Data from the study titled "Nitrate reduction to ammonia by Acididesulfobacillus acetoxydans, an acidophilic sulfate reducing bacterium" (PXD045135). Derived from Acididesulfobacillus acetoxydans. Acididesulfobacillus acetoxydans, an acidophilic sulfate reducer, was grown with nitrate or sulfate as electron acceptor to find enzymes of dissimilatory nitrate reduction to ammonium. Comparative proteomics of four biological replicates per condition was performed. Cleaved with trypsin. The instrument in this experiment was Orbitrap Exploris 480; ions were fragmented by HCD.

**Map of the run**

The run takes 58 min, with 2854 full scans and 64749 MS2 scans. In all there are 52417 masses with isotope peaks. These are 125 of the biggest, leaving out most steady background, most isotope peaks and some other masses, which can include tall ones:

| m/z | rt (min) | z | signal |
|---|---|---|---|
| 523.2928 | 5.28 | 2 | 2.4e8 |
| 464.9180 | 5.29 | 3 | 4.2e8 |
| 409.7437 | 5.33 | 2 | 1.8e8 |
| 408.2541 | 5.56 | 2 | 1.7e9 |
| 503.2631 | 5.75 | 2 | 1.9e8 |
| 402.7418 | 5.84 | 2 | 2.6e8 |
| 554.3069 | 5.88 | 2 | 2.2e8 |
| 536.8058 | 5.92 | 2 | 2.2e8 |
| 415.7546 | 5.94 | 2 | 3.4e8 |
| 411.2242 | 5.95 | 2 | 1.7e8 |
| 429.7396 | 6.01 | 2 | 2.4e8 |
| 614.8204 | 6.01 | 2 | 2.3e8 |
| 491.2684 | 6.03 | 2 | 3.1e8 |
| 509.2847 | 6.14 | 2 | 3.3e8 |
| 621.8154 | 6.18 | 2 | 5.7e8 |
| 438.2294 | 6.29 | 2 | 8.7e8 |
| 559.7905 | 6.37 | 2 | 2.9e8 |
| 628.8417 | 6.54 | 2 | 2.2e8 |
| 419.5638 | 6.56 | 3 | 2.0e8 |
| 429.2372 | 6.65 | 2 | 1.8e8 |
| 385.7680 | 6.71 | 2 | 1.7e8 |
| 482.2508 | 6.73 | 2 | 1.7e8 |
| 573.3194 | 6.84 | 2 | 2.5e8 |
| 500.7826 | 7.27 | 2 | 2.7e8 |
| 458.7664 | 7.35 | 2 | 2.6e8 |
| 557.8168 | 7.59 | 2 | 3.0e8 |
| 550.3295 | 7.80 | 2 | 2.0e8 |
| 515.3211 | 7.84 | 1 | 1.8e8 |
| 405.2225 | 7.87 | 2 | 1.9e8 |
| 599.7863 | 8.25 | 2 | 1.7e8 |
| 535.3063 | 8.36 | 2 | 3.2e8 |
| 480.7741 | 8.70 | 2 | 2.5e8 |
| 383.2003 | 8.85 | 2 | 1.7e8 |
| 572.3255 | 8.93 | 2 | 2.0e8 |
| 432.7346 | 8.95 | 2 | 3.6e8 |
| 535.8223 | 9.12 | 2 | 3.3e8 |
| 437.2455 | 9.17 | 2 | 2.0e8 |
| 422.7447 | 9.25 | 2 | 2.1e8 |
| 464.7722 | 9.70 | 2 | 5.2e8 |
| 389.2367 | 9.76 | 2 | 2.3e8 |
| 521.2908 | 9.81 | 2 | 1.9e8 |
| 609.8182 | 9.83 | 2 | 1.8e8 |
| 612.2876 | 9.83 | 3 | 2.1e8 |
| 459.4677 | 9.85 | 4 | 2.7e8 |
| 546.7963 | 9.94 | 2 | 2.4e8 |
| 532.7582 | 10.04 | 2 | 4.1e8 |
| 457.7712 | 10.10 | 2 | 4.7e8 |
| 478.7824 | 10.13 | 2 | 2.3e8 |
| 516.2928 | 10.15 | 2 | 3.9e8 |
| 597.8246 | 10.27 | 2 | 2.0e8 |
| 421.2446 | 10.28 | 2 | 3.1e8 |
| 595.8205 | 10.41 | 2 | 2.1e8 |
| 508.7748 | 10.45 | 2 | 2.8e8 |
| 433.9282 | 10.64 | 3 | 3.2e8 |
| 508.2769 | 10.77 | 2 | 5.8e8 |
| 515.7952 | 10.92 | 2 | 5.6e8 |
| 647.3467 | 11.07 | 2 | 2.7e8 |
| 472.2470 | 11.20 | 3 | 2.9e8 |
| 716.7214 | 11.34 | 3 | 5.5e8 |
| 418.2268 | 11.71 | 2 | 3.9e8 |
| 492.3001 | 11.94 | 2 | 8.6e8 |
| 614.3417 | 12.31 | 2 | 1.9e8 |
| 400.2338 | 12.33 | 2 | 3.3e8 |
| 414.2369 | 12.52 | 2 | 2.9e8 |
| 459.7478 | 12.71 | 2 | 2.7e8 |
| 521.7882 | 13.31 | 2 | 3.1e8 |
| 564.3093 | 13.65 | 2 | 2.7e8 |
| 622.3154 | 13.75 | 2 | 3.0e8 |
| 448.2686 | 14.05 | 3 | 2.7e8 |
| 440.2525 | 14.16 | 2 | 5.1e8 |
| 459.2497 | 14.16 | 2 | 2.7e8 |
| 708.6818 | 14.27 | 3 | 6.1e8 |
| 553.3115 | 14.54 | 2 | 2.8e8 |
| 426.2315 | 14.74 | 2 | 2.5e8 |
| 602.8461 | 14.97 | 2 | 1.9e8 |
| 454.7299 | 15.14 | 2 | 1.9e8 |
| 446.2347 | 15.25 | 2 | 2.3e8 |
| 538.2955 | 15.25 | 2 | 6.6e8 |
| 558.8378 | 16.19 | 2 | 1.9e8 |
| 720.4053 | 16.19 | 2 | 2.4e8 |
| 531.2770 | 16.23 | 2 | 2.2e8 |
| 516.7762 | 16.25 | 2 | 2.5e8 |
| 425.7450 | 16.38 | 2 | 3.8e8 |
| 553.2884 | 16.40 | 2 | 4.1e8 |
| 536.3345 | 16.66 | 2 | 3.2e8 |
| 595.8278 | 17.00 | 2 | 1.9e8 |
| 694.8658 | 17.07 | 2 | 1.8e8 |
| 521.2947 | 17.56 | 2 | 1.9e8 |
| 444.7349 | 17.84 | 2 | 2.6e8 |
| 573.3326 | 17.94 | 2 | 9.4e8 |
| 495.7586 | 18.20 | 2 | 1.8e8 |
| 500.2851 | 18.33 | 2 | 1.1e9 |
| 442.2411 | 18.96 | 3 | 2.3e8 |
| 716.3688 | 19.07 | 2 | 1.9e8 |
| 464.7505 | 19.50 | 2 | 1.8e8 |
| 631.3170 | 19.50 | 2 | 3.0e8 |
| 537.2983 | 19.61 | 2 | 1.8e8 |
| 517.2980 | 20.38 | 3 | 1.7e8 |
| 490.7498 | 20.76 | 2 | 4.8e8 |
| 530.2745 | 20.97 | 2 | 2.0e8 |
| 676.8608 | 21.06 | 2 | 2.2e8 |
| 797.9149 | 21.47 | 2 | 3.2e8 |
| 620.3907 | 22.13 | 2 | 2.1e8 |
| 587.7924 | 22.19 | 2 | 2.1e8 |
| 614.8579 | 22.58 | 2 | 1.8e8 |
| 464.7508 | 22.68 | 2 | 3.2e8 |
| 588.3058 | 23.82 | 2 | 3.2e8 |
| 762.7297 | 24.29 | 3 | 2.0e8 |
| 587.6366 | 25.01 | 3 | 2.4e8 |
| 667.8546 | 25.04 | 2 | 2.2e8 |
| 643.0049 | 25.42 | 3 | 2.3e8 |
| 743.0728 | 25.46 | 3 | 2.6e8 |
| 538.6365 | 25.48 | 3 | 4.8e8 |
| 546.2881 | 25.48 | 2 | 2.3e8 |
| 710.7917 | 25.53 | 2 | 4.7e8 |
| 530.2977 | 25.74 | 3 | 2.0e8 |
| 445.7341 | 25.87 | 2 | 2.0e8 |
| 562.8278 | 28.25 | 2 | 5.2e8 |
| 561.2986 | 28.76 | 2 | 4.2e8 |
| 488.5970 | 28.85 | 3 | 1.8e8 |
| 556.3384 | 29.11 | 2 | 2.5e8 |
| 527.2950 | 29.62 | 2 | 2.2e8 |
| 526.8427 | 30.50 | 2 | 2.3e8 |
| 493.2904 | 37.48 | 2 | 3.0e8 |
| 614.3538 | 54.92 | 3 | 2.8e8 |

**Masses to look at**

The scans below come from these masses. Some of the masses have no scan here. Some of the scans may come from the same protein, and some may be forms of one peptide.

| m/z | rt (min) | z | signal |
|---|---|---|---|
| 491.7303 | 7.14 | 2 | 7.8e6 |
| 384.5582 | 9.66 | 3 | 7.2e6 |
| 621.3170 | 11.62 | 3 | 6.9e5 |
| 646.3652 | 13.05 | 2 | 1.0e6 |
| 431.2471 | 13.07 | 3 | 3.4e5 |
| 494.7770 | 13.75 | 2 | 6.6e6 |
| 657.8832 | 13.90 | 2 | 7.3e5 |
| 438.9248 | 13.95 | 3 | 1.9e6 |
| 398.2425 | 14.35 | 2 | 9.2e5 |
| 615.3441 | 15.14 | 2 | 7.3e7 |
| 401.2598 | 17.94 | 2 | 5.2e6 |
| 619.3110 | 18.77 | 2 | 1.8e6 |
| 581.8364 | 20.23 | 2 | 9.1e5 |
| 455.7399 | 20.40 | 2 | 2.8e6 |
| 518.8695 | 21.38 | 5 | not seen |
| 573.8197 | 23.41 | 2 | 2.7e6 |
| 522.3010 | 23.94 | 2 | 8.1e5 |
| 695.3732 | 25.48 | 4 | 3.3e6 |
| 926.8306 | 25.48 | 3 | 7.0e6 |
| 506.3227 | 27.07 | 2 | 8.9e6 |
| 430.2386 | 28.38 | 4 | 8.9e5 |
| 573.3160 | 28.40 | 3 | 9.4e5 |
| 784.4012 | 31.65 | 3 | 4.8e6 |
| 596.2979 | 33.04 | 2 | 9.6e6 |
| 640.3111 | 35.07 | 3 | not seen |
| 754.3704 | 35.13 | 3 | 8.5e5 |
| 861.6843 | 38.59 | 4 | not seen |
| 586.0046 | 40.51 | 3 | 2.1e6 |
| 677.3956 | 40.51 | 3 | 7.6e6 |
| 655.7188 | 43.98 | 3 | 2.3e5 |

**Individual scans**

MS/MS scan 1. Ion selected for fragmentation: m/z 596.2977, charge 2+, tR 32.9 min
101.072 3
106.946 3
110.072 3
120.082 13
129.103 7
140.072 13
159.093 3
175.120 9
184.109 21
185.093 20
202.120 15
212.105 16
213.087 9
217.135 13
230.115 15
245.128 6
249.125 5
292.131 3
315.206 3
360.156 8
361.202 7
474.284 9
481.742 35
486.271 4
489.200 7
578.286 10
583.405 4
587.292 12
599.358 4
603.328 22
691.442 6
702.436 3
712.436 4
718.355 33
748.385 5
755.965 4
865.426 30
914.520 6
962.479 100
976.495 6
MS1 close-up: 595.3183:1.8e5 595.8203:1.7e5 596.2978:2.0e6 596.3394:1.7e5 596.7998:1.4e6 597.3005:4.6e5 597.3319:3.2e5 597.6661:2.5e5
Leading candidate: QTPFDEIWR
P(correct): 0.99
From: Coenzyme PQQ synthesis protein E (DEACI_2421, A0A8S0VXB5)
Peak identities: 962.479 y_7+ | 481.742 y_7++ | 718.355 y_5+ | 865.426 y_6+ | 603.328 y_4+ | 212.105 b_2-H2O+ | 202.120 a_2+ | 230.115 b_2+ | 120.082 immonium F | 217.135 int PF-CO | 587.292 prec-H2O++ | 213.087 b_2-NH3+ | 175.120 y_1+ | 474.284 y_3+ | 360.156 int PFD | 361.202 y_2+ | 489.200 int PFDE | 245.128 int PF | 101.072 a_1+ | 159.093 immonium W
Further peaks fit a co-eluting peptide: FFRPAEVEVLLGNPAK, charge 3, m/z 596.34; its peaks: 315.206 y_3+ | 486.271 y_5+ | 599.358 y_6+ | 712.436 y_7+ | 748.385 b_6+ | 976.495 b_8+

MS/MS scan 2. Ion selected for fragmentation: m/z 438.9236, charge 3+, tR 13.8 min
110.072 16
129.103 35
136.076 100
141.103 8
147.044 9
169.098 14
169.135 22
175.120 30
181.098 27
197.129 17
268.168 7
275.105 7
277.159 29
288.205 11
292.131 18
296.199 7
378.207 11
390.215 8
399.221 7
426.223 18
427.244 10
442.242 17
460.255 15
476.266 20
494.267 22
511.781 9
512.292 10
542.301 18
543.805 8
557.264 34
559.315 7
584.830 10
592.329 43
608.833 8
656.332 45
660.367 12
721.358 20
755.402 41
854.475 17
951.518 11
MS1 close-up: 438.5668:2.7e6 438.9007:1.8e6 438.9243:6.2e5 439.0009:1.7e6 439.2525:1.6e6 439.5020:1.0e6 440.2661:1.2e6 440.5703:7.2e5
Leading candidate: KYLLHTVVADR
P(correct): 0.99
From: Multimeric flavodoxin WrbA (DEACI_2488, A0A8S0W8F9)
Peak identities: 136.076 immonium Y | 175.120 y_1+ | 181.098 y_3++ | 542.301 y_5-NH3+ | 442.242 y_4-H2O+ | 110.072 immonium H | 460.255 y_4+ | 660.367 y_6+ | 512.292 y_9++ | 584.830 y_10-H2O++ | 390.215 y_7-H2O++ | 559.315 y_5+ | 399.221 y_7++
Further peaks fit a co-eluting peptide: YQAPVVVMHNR, charge 3, m/z 438.57; its peaks: 292.131 b_2+ | 426.223 y_3+ | 557.264 y_4+ | 656.332 y_5+ | 755.402 y_6+ | 854.475 y_7+ | 951.518 y_8+

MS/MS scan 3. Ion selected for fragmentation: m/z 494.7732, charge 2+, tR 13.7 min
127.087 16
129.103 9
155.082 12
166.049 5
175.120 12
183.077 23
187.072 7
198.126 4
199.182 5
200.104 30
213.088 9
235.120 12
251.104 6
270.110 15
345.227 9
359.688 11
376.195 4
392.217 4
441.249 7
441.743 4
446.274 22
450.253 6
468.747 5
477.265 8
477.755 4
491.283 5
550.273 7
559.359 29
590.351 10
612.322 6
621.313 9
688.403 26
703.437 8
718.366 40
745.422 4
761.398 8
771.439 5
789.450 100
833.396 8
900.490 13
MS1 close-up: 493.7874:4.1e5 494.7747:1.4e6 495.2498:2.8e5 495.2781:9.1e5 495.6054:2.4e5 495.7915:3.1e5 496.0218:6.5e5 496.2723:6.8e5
Leading candidate: AQTELTGLR
P(correct): 0.90
From: Flagellar motor switch protein FliG (DEACI_0269, A0A8S0Y0A7)
Peak identities: 789.450 y_7+ | 200.104 b_2+ | 559.359 y_5+ | 688.403 y_6+ | 183.077 b_2-NH3+ | 446.274 y_4+ | 900.490 y_8-NH3+ | 175.120 y_1+ | 345.227 y_3+ | 450.253 y_8-H2O++ | 771.439 y_7-H2O+

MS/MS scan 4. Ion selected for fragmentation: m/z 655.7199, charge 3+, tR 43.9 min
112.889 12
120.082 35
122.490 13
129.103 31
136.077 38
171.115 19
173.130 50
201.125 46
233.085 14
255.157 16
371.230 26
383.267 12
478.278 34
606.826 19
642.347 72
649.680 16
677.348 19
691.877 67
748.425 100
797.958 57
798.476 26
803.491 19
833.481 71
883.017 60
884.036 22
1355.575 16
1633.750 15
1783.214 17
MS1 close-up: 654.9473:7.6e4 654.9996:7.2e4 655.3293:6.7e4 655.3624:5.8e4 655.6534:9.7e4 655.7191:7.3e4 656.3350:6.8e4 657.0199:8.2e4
Leading candidate: TVVAVLVAAADAVSAARPGAR
P(correct): 0.90
From: Ribonuclease Y (rny, A0A8S0WH74)
Peak identities: 748.425 y_16++ | 642.347 y_14++ | 833.481 y_18++ | 691.877 y_15++ | 883.017 y_19++ | 797.958 y_17++ | 173.130 a_2+ | 201.125 b_2+ | 478.278 y_10++ | 371.230 b_4+ | 171.115 int VA | 606.826 y_13++ | 383.267 int VAVL

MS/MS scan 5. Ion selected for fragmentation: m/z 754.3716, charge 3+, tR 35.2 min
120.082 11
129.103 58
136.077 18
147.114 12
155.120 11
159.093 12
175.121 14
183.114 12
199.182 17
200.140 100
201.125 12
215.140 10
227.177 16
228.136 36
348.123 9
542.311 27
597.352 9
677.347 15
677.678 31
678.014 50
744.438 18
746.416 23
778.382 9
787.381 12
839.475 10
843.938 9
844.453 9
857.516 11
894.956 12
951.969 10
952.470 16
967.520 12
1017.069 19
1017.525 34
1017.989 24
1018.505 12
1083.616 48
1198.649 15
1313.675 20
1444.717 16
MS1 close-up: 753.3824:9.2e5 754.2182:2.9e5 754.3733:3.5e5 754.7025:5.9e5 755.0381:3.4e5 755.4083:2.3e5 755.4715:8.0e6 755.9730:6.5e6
Leading candidate: NIMDTLEMDDPELAEQIKR
P(correct): 0.99
From: Flagellar motor switch protein FliG (DEACI_0269, A0A8S0Y0A7)
Peak identities: 200.140 a_2+ | 1083.616 y_9+ | 228.136 b_2+ | 542.311 y_9++ | 1313.675 y_11+ | 744.438 y_6+ | 952.470 y_16++ iso1 | 1444.717 y_12+ | 1198.649 y_10+ | 175.121 y_1+ | 787.381 y_13++ | 857.516 y_7+ | 215.140 int TL | 951.969 y_16++ | 778.382 y_13-H2O++ | 348.123 int MDT | 843.938 y_14++

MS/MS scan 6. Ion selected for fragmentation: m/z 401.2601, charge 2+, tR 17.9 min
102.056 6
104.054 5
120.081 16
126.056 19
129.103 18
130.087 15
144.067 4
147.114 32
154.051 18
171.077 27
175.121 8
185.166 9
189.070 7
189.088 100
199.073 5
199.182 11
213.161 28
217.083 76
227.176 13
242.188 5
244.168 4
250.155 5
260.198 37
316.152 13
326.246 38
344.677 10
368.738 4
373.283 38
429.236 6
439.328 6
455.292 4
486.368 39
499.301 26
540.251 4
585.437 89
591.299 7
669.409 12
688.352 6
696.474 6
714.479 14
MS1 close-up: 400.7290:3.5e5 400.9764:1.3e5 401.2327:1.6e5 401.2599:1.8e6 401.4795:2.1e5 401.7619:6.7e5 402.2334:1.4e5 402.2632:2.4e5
Leading candidate: SEVILIK
P(correct): 0.99
From: Phosphocarrier protein HPr (DEACI_3464, A0A8S0VYH7)
Peak identities: 189.088 a_2+ | 585.437 y_5+ | 217.083 b_2+ | 486.368 y_4+ | 373.283 y_3+ | 326.246 int VIL | 260.198 y_2+ | 147.114 y_1+ | 213.161 int VI | 129.103 y_1-H2O+ | 130.087 y_1-NH3+ | 714.479 y_6+ | 227.176 int IL | 316.152 b_3+ | 199.182 int IL-CO | 185.166 int VI-CO | 102.056 immonium E | 429.236 b_4+ | 696.474 y_6-H2O+ | 439.328 int VILI | 242.188 y_2-H2O+ | 199.073 b_2-H2O+ | 455.292 int EVIL

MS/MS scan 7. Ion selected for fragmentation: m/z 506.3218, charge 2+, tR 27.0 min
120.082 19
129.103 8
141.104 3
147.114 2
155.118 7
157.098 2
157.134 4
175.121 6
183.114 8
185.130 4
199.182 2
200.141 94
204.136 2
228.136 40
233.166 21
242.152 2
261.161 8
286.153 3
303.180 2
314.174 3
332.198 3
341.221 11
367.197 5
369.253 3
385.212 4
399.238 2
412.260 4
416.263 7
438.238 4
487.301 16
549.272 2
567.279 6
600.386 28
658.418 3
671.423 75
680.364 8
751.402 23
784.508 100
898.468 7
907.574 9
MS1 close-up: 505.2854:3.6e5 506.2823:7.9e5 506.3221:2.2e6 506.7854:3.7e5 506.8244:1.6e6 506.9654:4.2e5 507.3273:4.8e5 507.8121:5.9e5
Leading candidate: NIIALAIQR
P(correct): 0.99
From: Ribonuclease Y (rny, A0A8S0WH74)
Peak identities: 784.508 y_7+ | 200.141 a_2+ | 671.423 y_6+ | 228.136 b_2+ | 600.386 y_5+ | 487.301 y_4+ | 341.221 b_3+ | 416.263 y_3+ | 175.121 y_1+ | 185.130 int IA | 157.134 int IA-CO | 412.260 b_4+ | 286.153 y_2-NH3+ | 369.253 int IALA | 303.180 y_2+ | 242.152 int IQ | 399.238 y_3-NH3+
Further peaks fit a co-eluting peptide: LFALEAYGK, charge 2, m/z 506.28; its peaks: 147.114 y_1+ | 204.136 y_2+ | 261.161 b_2+ | 332.198 b_3+ | 367.197 y_3+ | 438.238 y_4+ | 567.279 y_5+ | 680.364 y_6+ | 751.402 y_7+ | 898.468 y_8+

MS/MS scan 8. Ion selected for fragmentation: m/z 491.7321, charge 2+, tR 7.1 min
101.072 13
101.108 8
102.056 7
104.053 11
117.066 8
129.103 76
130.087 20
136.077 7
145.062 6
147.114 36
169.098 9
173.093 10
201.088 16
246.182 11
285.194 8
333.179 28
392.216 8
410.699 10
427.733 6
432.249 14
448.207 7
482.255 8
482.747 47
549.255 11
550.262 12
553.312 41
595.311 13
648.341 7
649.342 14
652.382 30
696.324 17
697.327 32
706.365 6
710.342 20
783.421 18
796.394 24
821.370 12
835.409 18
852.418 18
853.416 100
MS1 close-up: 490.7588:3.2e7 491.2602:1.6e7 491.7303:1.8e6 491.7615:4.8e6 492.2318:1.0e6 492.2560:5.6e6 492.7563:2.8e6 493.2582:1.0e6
Leading candidate: GSQDYGEVK
P(correct): 0.99
From: Cob(I)yrinic acid a,c-diamide adenosyltransferase (DEACI_1920, A0A8S0XBI1)
Peak identities: 129.103 y_1-H2O+ | 147.114 y_1+ | 130.087 y_1-NH3+ | 710.342 y_6+ | 432.249 y_4+ | 101.072 immonium Q | 595.311 y_5+ | 821.370 y_7-NH3+ | 246.182 y_2+ | 410.699 y_7-H2O++ | 117.066 a_2+ | 101.108 immonium K | 102.056 immonium E | 136.077 immonium Y | 145.062 b_2+
Further peaks fit a co-eluting peptide: KGVFTDGEK, charge 2, m/z 490.76; its peaks: 285.194 b_3+ | 333.179 y_3+ | 448.207 y_4+ | 549.255 y_5+ | 648.341 b_6+ | 696.324 y_6+ | 852.418 y_8+

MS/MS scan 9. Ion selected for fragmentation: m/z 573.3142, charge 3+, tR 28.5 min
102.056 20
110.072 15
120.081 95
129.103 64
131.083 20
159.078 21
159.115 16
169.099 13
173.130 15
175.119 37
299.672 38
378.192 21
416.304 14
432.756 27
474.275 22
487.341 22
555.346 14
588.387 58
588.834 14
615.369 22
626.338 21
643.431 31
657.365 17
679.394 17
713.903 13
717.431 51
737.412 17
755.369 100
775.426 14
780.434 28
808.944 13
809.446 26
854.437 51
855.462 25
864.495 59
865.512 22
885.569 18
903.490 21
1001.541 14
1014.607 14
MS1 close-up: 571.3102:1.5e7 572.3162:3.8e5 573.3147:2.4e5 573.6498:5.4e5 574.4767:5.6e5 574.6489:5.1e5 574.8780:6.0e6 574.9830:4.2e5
Leading candidate: TGSDETLEEIGKLAVR
P(correct): 0.90
From: CO dehydrogenase flavoprotein C-terminal domain (DEACI_0300, A0A8S0W5B7)
Peak identities: 175.119 y_1+ | 643.431 y_6+ | 780.434 y_14++ | 159.078 b_2+ | 131.083 a_2+ | 102.056 immonium E | 885.569 y_8+ | 679.394 y_12++ | 555.346 y_10-H2O++ | 1014.607 y_9+ | 808.944 y_15++

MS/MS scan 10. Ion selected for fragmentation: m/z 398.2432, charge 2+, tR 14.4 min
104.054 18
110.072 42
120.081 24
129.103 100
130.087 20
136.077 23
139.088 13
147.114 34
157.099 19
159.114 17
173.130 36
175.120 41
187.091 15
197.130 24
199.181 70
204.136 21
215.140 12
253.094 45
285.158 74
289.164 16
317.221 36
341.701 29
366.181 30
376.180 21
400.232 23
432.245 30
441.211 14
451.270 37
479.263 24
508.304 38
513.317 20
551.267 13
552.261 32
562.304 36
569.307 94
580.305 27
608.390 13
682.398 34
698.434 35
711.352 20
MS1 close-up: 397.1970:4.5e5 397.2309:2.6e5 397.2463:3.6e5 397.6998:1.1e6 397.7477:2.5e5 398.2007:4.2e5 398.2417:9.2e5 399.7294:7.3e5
Leading candidate: LLHDIGK
P(correct): 0.45
Other candidates: LLHDLGK, 0.45
From: Ribonuclease Y (rny, A0A8S0WH74)
Peak identities (top candidate): 129.103 y_1-H2O+ | 569.307 y_5+ | 285.158 y_5++ | 199.181 a_2+ | 110.072 immonium H | 451.270 a_4+ | 317.221 y_3+ | 682.398 y_6+ | 147.114 y_1+ | 366.181 int LHD | 432.245 y_4+ | 341.701 y_6++ | 479.263 b_4+ | 204.136 y_2+ | 130.087 y_1-NH3+

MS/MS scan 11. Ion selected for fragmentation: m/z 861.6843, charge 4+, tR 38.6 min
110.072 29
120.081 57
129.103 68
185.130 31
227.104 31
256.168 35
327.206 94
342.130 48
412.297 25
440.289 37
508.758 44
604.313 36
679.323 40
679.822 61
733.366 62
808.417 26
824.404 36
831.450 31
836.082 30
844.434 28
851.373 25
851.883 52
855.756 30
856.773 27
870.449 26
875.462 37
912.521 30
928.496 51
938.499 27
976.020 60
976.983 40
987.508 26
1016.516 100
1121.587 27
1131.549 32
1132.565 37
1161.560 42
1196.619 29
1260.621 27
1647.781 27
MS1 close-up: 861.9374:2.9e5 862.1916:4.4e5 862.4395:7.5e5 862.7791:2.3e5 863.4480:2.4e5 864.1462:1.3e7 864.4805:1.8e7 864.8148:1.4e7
Leading candidate: IAAALPGFVLEQTGRDSFVNPEDPDAVDVAMAK
P(correct): 0.60
From: Cob(I)yrinic acid a,c-diamide adenosyltransferase (DEACI_1920, A0A8S0XBI1), if the peptide is right
Peak identities: 1016.516 y_10+ | 327.206 b_4+ | 129.103 y_1-H2O+ | 679.822 y_13++ iso1 | 120.081 immonium F | 928.496 b_18-H2O++ | 342.130 int PED | 508.758 y_10++ | 679.323 y_13++ | 440.289 b_5+ | 256.168 b_3+ | 1131.549 y_11+ | 185.130 b_2+ | 412.297 a_5+

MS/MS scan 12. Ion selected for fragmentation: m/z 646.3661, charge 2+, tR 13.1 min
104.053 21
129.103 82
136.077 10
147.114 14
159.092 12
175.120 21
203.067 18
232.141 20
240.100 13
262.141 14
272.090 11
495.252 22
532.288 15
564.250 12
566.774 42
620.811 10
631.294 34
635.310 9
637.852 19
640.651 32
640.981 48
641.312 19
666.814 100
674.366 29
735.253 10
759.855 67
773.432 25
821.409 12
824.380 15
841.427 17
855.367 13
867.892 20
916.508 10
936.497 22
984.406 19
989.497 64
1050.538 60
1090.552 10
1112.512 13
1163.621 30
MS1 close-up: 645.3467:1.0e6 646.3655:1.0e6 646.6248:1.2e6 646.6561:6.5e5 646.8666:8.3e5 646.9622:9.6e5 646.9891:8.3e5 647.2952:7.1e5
Leading candidate: KLNYVQNSLGR
P(correct): 0.99
From: LacI-type HTH domain protein (DEACI_1351, A0A8S0VWM2)
Peak identities: 1050.538 y_9+ | 1163.621 y_10+ | 674.366 y_6+ | 773.432 y_7+ | 936.497 y_8+ | 175.120 y_1+ | 232.141 y_2+ | 637.852 prec-NH3++ | 136.077 immonium Y

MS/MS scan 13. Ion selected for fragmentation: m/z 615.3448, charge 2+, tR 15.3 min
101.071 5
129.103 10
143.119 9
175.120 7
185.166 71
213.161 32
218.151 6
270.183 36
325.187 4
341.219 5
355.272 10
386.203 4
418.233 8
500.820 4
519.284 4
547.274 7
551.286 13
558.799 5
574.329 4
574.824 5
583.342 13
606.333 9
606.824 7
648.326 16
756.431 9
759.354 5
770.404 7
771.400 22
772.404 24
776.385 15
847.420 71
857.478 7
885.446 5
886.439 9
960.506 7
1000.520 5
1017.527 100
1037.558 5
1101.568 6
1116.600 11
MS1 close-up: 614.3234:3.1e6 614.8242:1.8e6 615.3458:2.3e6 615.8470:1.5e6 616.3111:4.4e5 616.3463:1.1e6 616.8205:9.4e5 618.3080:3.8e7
Leading candidate: IVGIAQTEAEAK
P(correct): 0.99
From: Ribonuclease Y (rny, A0A8S0WH74)
Peak identities: 1017.527 y_10+ | 185.166 a_2+ | 847.420 y_8+ | 270.183 b_3+ | 213.161 b_2+ | 648.326 y_6+ | 776.385 y_7+ | 1116.600 y_11+ | 129.103 y_1-H2O+ | 606.333 prec-H2O++ | 418.233 y_4+ | 547.274 y_5+ | 606.824 prec-NH3++ | 960.506 y_9+ | 218.151 y_2+ | 101.071 immonium Q | 341.219 int VGIA | 558.799 y_11++ | 759.354 y_7-NH3+

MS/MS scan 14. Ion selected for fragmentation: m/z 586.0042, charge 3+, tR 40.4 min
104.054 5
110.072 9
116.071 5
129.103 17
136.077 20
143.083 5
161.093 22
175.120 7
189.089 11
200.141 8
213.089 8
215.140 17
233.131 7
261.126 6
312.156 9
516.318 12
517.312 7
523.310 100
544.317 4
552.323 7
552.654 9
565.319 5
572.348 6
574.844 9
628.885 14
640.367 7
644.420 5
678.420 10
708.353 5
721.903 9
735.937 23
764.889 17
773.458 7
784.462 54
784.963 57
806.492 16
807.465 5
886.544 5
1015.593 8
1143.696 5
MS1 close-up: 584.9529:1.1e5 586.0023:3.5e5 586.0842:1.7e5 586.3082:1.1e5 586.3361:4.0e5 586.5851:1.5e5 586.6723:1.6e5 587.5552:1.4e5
Leading candidate: TSPDVLKEIEKVLER
P(correct): 0.99
From: Flagellar motor switch protein FliG (DEACI_0269, A0A8S0Y0A7)
Peak identities: 523.310 y_13+++ | 784.963 y_13++ iso1 | 784.462 y_13++ | 735.937 y_12++ | 161.093 a_2+ | 628.885 y_10++ | 516.318 y_4+ | 189.089 b_2+ | 678.420 y_11++ | 552.654 y_14+++ iso1 | 312.156 int PDV | 1015.593 y_8+ | 773.458 y_6+ | 175.120 y_1+ | 552.323 y_14+++ | 572.348 y_9++ | 886.544 y_7+ | 644.420 y_5+ | 1143.696 y_9+

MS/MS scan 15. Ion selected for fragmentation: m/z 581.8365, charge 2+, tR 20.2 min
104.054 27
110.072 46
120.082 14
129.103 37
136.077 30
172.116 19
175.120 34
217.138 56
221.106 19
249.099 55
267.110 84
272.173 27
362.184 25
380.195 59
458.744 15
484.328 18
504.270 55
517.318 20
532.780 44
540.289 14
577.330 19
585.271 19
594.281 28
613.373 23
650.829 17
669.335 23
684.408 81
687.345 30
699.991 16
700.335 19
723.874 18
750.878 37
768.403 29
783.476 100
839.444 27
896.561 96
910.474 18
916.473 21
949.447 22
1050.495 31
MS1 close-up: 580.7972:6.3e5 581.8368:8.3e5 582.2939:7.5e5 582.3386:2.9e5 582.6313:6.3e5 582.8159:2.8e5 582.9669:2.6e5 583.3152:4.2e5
Leading candidate: EHLVAELVPR
P(correct): 0.99
From: CO dehydrogenase flavoprotein C-terminal domain (DEACI_0300, A0A8S0W5B7)
Peak identities: 783.476 y_7+ | 896.561 y_8+ | 267.110 b_2+ | 684.408 y_6+ | 380.195 b_3+ | 249.099 b_2-H2O+ | 110.072 immonium H | 175.120 y_1+ | 272.173 y_2+ | 362.184 b_3-H2O+ | 613.373 y_5+ | 517.318 y_9++ | 484.328 y_4+

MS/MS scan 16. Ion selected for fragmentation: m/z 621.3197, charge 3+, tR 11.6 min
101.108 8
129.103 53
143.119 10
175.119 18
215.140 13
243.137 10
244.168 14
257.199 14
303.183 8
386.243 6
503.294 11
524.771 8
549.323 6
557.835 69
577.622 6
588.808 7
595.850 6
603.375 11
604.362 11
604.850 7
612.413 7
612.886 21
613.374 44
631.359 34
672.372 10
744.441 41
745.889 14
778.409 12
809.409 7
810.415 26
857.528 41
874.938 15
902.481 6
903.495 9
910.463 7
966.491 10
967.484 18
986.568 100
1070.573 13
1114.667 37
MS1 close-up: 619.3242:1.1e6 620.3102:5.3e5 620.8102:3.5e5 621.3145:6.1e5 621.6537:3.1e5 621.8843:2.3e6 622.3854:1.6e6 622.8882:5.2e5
Leading candidate: IEEM[+15.9949]VEKAQKEVEQR
P(correct): 0.90
From: Ribonuclease Y (rny, A0A8S0WH74)
Peak identities: 810.415 y_13++ | 175.119 y_1+ | 874.938 y_14++ | 745.889 y_12++ | 215.140 a_2+ | 672.372 y_11++ | 243.137 b_2+ | 303.183 y_2+ | 101.108 immonium K
Further peaks fit a co-eluting peptide: KKELLQSLQR, charge 2, m/z 621.88; its peaks: 257.199 b_2+ | 386.243 b_3+ | 612.413 b_5+ | 631.359 y_5+ | 744.441 y_6+ | 857.528 y_7+ | 986.568 y_8+ | 1114.667 y_9+

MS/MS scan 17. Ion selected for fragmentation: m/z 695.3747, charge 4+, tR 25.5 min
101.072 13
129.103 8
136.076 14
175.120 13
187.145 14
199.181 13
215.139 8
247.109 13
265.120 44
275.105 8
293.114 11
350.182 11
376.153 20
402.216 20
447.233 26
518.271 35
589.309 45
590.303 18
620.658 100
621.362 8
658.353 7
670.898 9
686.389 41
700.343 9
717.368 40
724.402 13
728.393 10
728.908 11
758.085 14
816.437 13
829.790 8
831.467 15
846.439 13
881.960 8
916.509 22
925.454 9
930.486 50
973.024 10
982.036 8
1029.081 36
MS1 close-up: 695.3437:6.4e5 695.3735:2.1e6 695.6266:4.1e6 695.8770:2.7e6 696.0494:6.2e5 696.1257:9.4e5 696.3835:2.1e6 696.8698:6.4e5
Leading candidate: EYTLTNPQGLHARPASLLVQAAGQSR
P(correct): 0.90
From: Phosphocarrier protein HPr (DEACI_3464, A0A8S0VYH7)
Peak identities: 589.309 y_6+ | 265.120 a_2+ | 686.389 y_20+++ | 717.368 y_7+ | 1029.081 y_20++ | 518.271 y_5+ | 447.233 y_4+ | 376.153 b_3-H2O+ | 831.467 y_16++ | 187.145 int TL-CO | 136.076 immonium Y | 758.085 y_22+++ | 101.072 immonium Q | 816.437 y_8+ | 175.120 y_1+ | 724.402 y_21+++ | 293.114 b_2+ | 350.182 y_7-H2O++ | 973.024 b_18-H2O++ | 700.343 y_7-NH3+ | 215.139 int TL | 275.105 b_2-H2O+ | 982.036 b_18++

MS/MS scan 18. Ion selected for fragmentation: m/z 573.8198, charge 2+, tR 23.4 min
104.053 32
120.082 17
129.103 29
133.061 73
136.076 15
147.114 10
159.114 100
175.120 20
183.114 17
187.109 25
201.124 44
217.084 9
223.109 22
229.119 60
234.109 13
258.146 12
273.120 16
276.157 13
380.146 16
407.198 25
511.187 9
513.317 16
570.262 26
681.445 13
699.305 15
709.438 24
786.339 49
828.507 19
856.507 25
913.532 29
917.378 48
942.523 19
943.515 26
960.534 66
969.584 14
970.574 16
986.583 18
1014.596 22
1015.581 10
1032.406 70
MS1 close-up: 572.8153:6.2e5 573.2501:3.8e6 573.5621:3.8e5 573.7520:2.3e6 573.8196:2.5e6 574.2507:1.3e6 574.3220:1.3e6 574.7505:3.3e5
Leading candidate: SVGLRPVFGTN
P(correct): 0.99
From: Coenzyme PQQ synthesis protein E (DEACI_2421, A0A8S0VXB5)
Peak identities: 159.114 a_2+ | 133.061 y_1+ | 960.534 y_9+ | 913.532 b_9+ | 856.507 b_8+ | 187.109 b_2+ | 709.438 b_7+ | 942.523 y_9-H2O+ | 120.082 immonium F | 513.317 b_5+ | 273.120 y_3-H2O+ | 234.109 y_2+ | 681.445 a_7+ | 217.084 y_2-NH3+

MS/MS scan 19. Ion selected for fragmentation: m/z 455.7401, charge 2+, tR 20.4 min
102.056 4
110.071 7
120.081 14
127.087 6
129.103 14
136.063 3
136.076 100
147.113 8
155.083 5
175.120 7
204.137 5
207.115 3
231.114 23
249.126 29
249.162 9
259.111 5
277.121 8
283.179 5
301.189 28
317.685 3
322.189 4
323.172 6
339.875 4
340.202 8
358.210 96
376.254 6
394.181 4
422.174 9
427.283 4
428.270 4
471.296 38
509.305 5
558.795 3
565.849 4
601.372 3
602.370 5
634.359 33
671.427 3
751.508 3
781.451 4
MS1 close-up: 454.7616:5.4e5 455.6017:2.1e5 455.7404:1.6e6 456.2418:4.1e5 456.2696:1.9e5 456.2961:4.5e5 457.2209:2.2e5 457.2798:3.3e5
Leading candidate: EFYLGPGK
P(correct): 0.99
From: CO dehydrogenase flavoprotein C-terminal domain (DEACI_0300, A0A8S0W5B7)
Peak identities: 136.076 immonium Y | 358.210 y_4+ | 471.296 y_5+ | 634.359 y_6+ | 249.126 a_2+ | 301.189 y_3+ | 120.081 immonium F | 129.103 y_1-H2O+ | 422.174 b_3-H2O+ | 340.202 y_4-H2O+ | 277.121 b_2+ | 147.113 y_1+ | 127.087 int GP-CO | 155.083 int GP | 204.137 y_2+ | 259.111 b_2-H2O+ | 283.179 y_3-H2O+ | 102.056 a_1+ | 317.685 y_6++

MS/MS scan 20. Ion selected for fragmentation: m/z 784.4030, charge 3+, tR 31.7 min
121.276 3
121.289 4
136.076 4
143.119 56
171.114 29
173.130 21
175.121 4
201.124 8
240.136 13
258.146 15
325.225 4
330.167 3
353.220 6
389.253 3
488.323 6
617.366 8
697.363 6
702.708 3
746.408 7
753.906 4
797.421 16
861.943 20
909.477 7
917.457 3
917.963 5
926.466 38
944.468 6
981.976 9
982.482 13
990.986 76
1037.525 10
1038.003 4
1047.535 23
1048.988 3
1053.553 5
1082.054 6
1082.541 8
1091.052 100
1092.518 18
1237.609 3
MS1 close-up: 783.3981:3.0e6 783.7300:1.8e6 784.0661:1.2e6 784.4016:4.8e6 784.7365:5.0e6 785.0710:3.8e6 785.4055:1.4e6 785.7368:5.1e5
Leading candidate: AVSIEEESLRAEQYEEVLTR
P(correct): 0.99
From: Coenzyme PQQ synthesis protein E (DEACI_2421, A0A8S0VXB5)
Peak identities: 1091.052 y_18++ | 990.986 y_16++ | 143.119 a_2+ | 926.466 y_15++ | 171.114 b_2+ | 1047.535 y_17++ | 173.130 int SI-CO | 861.943 y_14++ | 797.421 y_13++ | 258.146 b_3+ | 982.482 y_16-NH3++ | 240.136 b_3-H2O+ | 1037.525 y_8+ | 981.976 b_17++ | 1082.541 y_18-NH3++ | 617.366 y_5+ | 201.124 int SI | 746.408 y_6+ | 909.477 y_7+ | 488.323 y_4+ | 353.220 b_4-H2O+ | 1082.054 y_18-H2O++ | 697.363 y_11++ | 917.963 y_15-NH3++ | 175.121 y_1+ | 753.906 y_12++ | 136.076 immonium Y | 389.253 y_3+ | 917.457 y_15-H2O++ | 330.167 int SIE | 1237.609 y_10+

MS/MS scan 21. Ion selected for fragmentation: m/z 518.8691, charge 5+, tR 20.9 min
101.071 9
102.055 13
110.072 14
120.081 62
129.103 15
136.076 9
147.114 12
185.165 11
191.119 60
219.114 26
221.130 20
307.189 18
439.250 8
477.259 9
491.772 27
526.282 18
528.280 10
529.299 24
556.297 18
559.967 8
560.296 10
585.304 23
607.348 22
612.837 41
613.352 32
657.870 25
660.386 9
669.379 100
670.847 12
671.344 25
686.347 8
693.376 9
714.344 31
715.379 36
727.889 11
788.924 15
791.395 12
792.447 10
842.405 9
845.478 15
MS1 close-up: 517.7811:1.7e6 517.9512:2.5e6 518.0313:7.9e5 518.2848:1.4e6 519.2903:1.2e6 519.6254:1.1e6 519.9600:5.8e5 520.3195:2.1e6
Leading candidate: IREEGEQATFDTGVHGLHPELVR
P(correct): 0.99
From: Ribonuclease Y (rny, A0A8S0WH74)
Peak identities: 120.081 immonium F | 191.119 b_3-H2O++ | 715.379 y_13++ | 714.344 b_6+ | 657.870 y_12++ | 529.299 y_9++ | 585.304 b_5+ | 607.348 y_11++ | 526.282 y_14+++ | 307.189 y_5++ | 788.924 y_14++ | 110.072 immonium H | 102.055 immonium E | 528.280 b_4+ | 477.259 y_13+++ | 101.071 immonium Q | 842.405 b_7+ | 686.347 a_6+ | 559.967 y_15+++

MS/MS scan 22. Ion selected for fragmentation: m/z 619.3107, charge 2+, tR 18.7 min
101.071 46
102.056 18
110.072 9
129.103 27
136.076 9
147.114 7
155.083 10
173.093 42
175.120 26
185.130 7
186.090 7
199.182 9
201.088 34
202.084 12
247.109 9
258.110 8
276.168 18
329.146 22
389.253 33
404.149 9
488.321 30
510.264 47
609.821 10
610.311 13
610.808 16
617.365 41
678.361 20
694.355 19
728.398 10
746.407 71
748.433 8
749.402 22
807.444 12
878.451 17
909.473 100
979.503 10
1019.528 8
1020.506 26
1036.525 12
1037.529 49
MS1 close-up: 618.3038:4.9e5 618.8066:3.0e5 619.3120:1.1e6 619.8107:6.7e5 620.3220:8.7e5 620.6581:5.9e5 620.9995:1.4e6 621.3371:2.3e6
Against scan 20, the neutral mass is about 1113.58 Da lighter. Recurring here: that scan's y_1+, y_3+, y_4+, y_5+, y_6+, y_7+ and y_8+.
Leading candidate: AEQYEEVLTR
P(correct): 0.99
From: Coenzyme PQQ synthesis protein E (DEACI_2421, A0A8S0VXB5)
Peak identities: 909.473 y_7+ | 746.407 y_6+ | 1037.529 y_8+ | 510.264 y_8-H2O++ | 101.071 immonium Q | 173.093 a_2+ | 617.365 y_5+ | 201.088 b_2+ | 389.253 y_3+ | 488.321 y_4+ | 175.120 y_1+ | 1020.506 y_8-NH3+ | 329.146 b_3+ | 102.056 immonium E | 276.168 y_2+ | 728.398 y_6-H2O+ | 136.076 immonium Y | 1019.528 y_8-H2O+ | 258.110 int EQ

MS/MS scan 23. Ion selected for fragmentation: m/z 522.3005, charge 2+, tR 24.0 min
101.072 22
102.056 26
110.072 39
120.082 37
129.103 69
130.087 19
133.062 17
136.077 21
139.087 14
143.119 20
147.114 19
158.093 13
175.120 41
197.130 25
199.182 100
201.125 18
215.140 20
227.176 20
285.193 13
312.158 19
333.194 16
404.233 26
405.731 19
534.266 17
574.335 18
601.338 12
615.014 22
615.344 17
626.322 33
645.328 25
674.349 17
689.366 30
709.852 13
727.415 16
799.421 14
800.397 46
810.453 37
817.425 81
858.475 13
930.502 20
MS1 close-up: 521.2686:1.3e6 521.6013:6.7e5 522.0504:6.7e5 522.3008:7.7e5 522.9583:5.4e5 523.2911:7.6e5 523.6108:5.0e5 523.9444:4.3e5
Leading candidate: LIQDGIAWK
P(correct): 0.99
From: HTH-type transcriptional regulatory protein TyrR (DEACI_1065, A0A8S0WEW3)
Peak identities: 199.182 a_2+ | 817.425 y_7+ | 129.103 y_1-H2O+ | 800.397 y_7-NH3+ | 689.366 y_6+ | 404.233 y_3+ | 101.072 immonium Q | 227.176 b_2+ | 930.502 y_8+ | 147.114 y_1+ | 130.087 y_1-NH3+ | 574.335 y_5+ | 333.194 y_2+ | 799.421 y_7-H2O+

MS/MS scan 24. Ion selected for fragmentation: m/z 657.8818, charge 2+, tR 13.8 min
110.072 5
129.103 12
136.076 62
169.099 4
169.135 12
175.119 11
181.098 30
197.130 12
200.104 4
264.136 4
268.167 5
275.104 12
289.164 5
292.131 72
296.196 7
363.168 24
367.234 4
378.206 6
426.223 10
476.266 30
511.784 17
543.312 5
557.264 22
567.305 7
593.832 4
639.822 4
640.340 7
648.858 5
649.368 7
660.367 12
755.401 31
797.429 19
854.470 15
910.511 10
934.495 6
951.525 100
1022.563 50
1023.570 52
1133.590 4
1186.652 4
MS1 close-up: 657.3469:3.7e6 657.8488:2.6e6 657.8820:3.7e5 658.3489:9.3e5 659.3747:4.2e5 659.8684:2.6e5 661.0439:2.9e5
Leading candidate: KYLLHTVVADR
P(correct): 0.99
From: Multimeric flavodoxin WrbA (DEACI_2488, A0A8S0W8F9)
Peak identities: 136.076 immonium Y | 797.429 y_7+ | 660.367 y_6+ | 175.119 y_1+ | 910.511 y_8+ | 649.368 prec-NH3++ | 110.072 immonium H | 1186.652 y_10+ | 593.832 y_10++
Further peaks fit a co-eluting peptide: YQAPVVVMHNR, charge 2, m/z 657.35; its peaks: 289.164 y_2+ | 292.131 b_2+ | 363.168 b_3+ | 426.223 y_3+ | 557.264 y_4+ | 755.401 y_6+ | 854.470 y_7+ | 951.525 y_8+ | 1022.563 y_9+

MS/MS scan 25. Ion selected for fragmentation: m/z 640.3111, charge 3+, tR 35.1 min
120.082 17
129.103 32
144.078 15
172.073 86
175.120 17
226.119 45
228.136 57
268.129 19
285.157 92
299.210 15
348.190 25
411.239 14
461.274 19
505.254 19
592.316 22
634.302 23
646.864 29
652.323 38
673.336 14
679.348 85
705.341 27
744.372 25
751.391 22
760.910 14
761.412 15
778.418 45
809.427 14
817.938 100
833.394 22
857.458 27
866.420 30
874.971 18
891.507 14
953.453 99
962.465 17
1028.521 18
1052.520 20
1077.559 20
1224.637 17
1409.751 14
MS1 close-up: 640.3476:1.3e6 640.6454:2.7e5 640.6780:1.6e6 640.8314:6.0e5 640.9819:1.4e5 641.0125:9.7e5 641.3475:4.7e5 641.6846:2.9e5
Leading candidate: QGSNSAWLLEQAMQEAR
P(correct): 0.90
From: Multimeric flavodoxin WrbA (DEACI_2488, A0A8S0W8F9)
Peak identities: 705.341 y_6+ | 634.302 y_5+ | 833.394 y_7+ | 175.120 y_1+
Further peaks fit a co-eluting peptide: NGLPQGKFDALVSMLNSK, charge 3, m/z 640.35; its peaks: 172.073 b_2+ | 285.157 b_3+ | 348.190 y_3+ | 461.274 y_4+ | 592.316 y_5+ | 679.348 y_6+ | 778.418 y_7+ | 1028.521 b_10+ | 1077.559 y_10+ | 1224.637 y_11+ | 1409.751 y_13+

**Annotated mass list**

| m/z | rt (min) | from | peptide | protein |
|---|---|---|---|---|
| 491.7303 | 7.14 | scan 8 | GSQDYGEVK | Cob(I)yrinic acid a,c-diamide adenosyltransferase (A0A8S0XBI1) |
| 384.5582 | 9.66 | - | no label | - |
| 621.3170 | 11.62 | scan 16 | IEEM[+15.9949]VEKAQKEVEQR | rny |
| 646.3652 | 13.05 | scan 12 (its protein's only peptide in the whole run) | KLNYVQNSLGR | LacI-type HTH domain protein (A0A8S0VWM2) (rests on one peptide) |
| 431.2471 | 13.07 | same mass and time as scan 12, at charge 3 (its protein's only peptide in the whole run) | KLNYVQNSLGR | LacI-type HTH domain protein (A0A8S0VWM2) (rests on one peptide) |
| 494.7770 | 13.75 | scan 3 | AQTELTGLR | Flagellar motor switch protein FliG (A0A8S0Y0A7) |
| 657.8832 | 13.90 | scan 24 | KYLLHTVVADR | Multimeric flavodoxin WrbA (A0A8S0W8F9) |
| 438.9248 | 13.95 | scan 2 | KYLLHTVVADR | Multimeric flavodoxin WrbA (A0A8S0W8F9) |
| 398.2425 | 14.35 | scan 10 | LLHDIGK (I or L uncertain) | rny |
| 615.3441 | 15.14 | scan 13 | IVGIAQTEAEAK | rny |
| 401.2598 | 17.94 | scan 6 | SEVILIK | Phosphocarrier protein HPr (A0A8S0VYH7) |
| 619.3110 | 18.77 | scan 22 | AEQYEEVLTR | Coenzyme PQQ synthesis protein E (A0A8S0VXB5) |
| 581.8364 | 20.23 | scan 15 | EHLVAELVPR | CO dehydrogenase flavoprotein C-terminal domain (A0A8S0W5B7) |
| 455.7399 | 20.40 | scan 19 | EFYLGPGK | CO dehydrogenase flavoprotein C-terminal domain (A0A8S0W5B7) |
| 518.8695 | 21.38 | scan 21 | IREEGEQATFDTGVHGLHPELVR | rny |
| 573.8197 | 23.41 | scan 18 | SVGLRPVFGTN | Coenzyme PQQ synthesis protein E (A0A8S0VXB5) |
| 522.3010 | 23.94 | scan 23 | LIQDGIAWK | HTH-type transcriptional regulatory protein TyrR (A0A8S0WEW3) |
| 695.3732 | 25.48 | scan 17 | EYTLTNPQGLHARPASLLVQAAGQSR | Phosphocarrier protein HPr (A0A8S0VYH7) |
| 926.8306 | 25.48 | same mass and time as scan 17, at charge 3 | EYTLTNPQGLHARPASLLVQAAGQSR | Phosphocarrier protein HPr (A0A8S0VYH7) |
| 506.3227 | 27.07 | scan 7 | NIIALAIQR | rny |
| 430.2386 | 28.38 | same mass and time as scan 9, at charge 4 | TGSDETLEEIGKLAVR | CO dehydrogenase flavoprotein C-terminal domain (A0A8S0W5B7) |
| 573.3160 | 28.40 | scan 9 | TGSDETLEEIGKLAVR | CO dehydrogenase flavoprotein C-terminal domain (A0A8S0W5B7) |
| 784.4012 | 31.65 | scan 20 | AVSIEEESLRAEQYEEVLTR | Coenzyme PQQ synthesis protein E (A0A8S0VXB5) |
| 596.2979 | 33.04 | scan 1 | QTPFDEIWR | Coenzyme PQQ synthesis protein E (A0A8S0VXB5) |
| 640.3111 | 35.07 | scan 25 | QGSNSAWLLEQAMQEAR | Multimeric flavodoxin WrbA (A0A8S0W8F9) |
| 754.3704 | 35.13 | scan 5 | NIMDTLEMDDPELAEQIKR | Flagellar motor switch protein FliG (A0A8S0Y0A7) |
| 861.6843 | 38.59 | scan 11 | IAAALPGFVLEQTGRDSFVNPEDPDAVDVAMAK (uncertain) | Cob(I)yrinic acid a,c-diamide adenosyltransferase (A0A8S0XBI1), if the peptide is right |
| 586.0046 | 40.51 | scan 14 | TSPDVLKEIEKVLER | Flagellar motor switch protein FliG (A0A8S0Y0A7) |
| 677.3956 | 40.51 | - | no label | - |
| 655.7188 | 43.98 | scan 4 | TVVAVLVAAADAVSAARPGAR | rny |

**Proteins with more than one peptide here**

- Scans 1, 18, 20 and 22: 4 peptides of Coenzyme PQQ synthesis protein E (DEACI_2421, A0A8S0VXB5). These scans cover residues 72-82, 181-200 and 267-275 of its 331 residues.
- Scans 2, 24 and 25: 2 peptides of Multimeric flavodoxin WrbA (DEACI_2488, A0A8S0W8F9). These scans cover residues 14-30 and 109-119 of its 190 residues.
- Scans 3, 5 and 14: 3 peptides of Flagellar motor switch protein FliG (DEACI_0269, A0A8S0Y0A7). These scans cover residues 2-10, 168-182 and 215-233 of its 335 residues.
- Scans 4, 7, 10, 13, 16 and 21: 6 peptides of Ribonuclease Y (rny, A0A8S0WH74). These scans cover residues 46-57, 188-196, 280-317, 362-368 and 410-430 of its 516 residues.
- Scans 6 and 17: 2 peptides of Phosphocarrier protein HPr (DEACI_3464, A0A8S0VYH7). These scans cover residues 5-37 of its 87 residues.
- Scans 9, 15 and 19: 3 peptides of CO dehydrogenase flavoprotein C-terminal domain (DEACI_0300, A0A8S0W5B7). These scans cover residues 150-157, 239-254 and 270-279 of its 294 residues.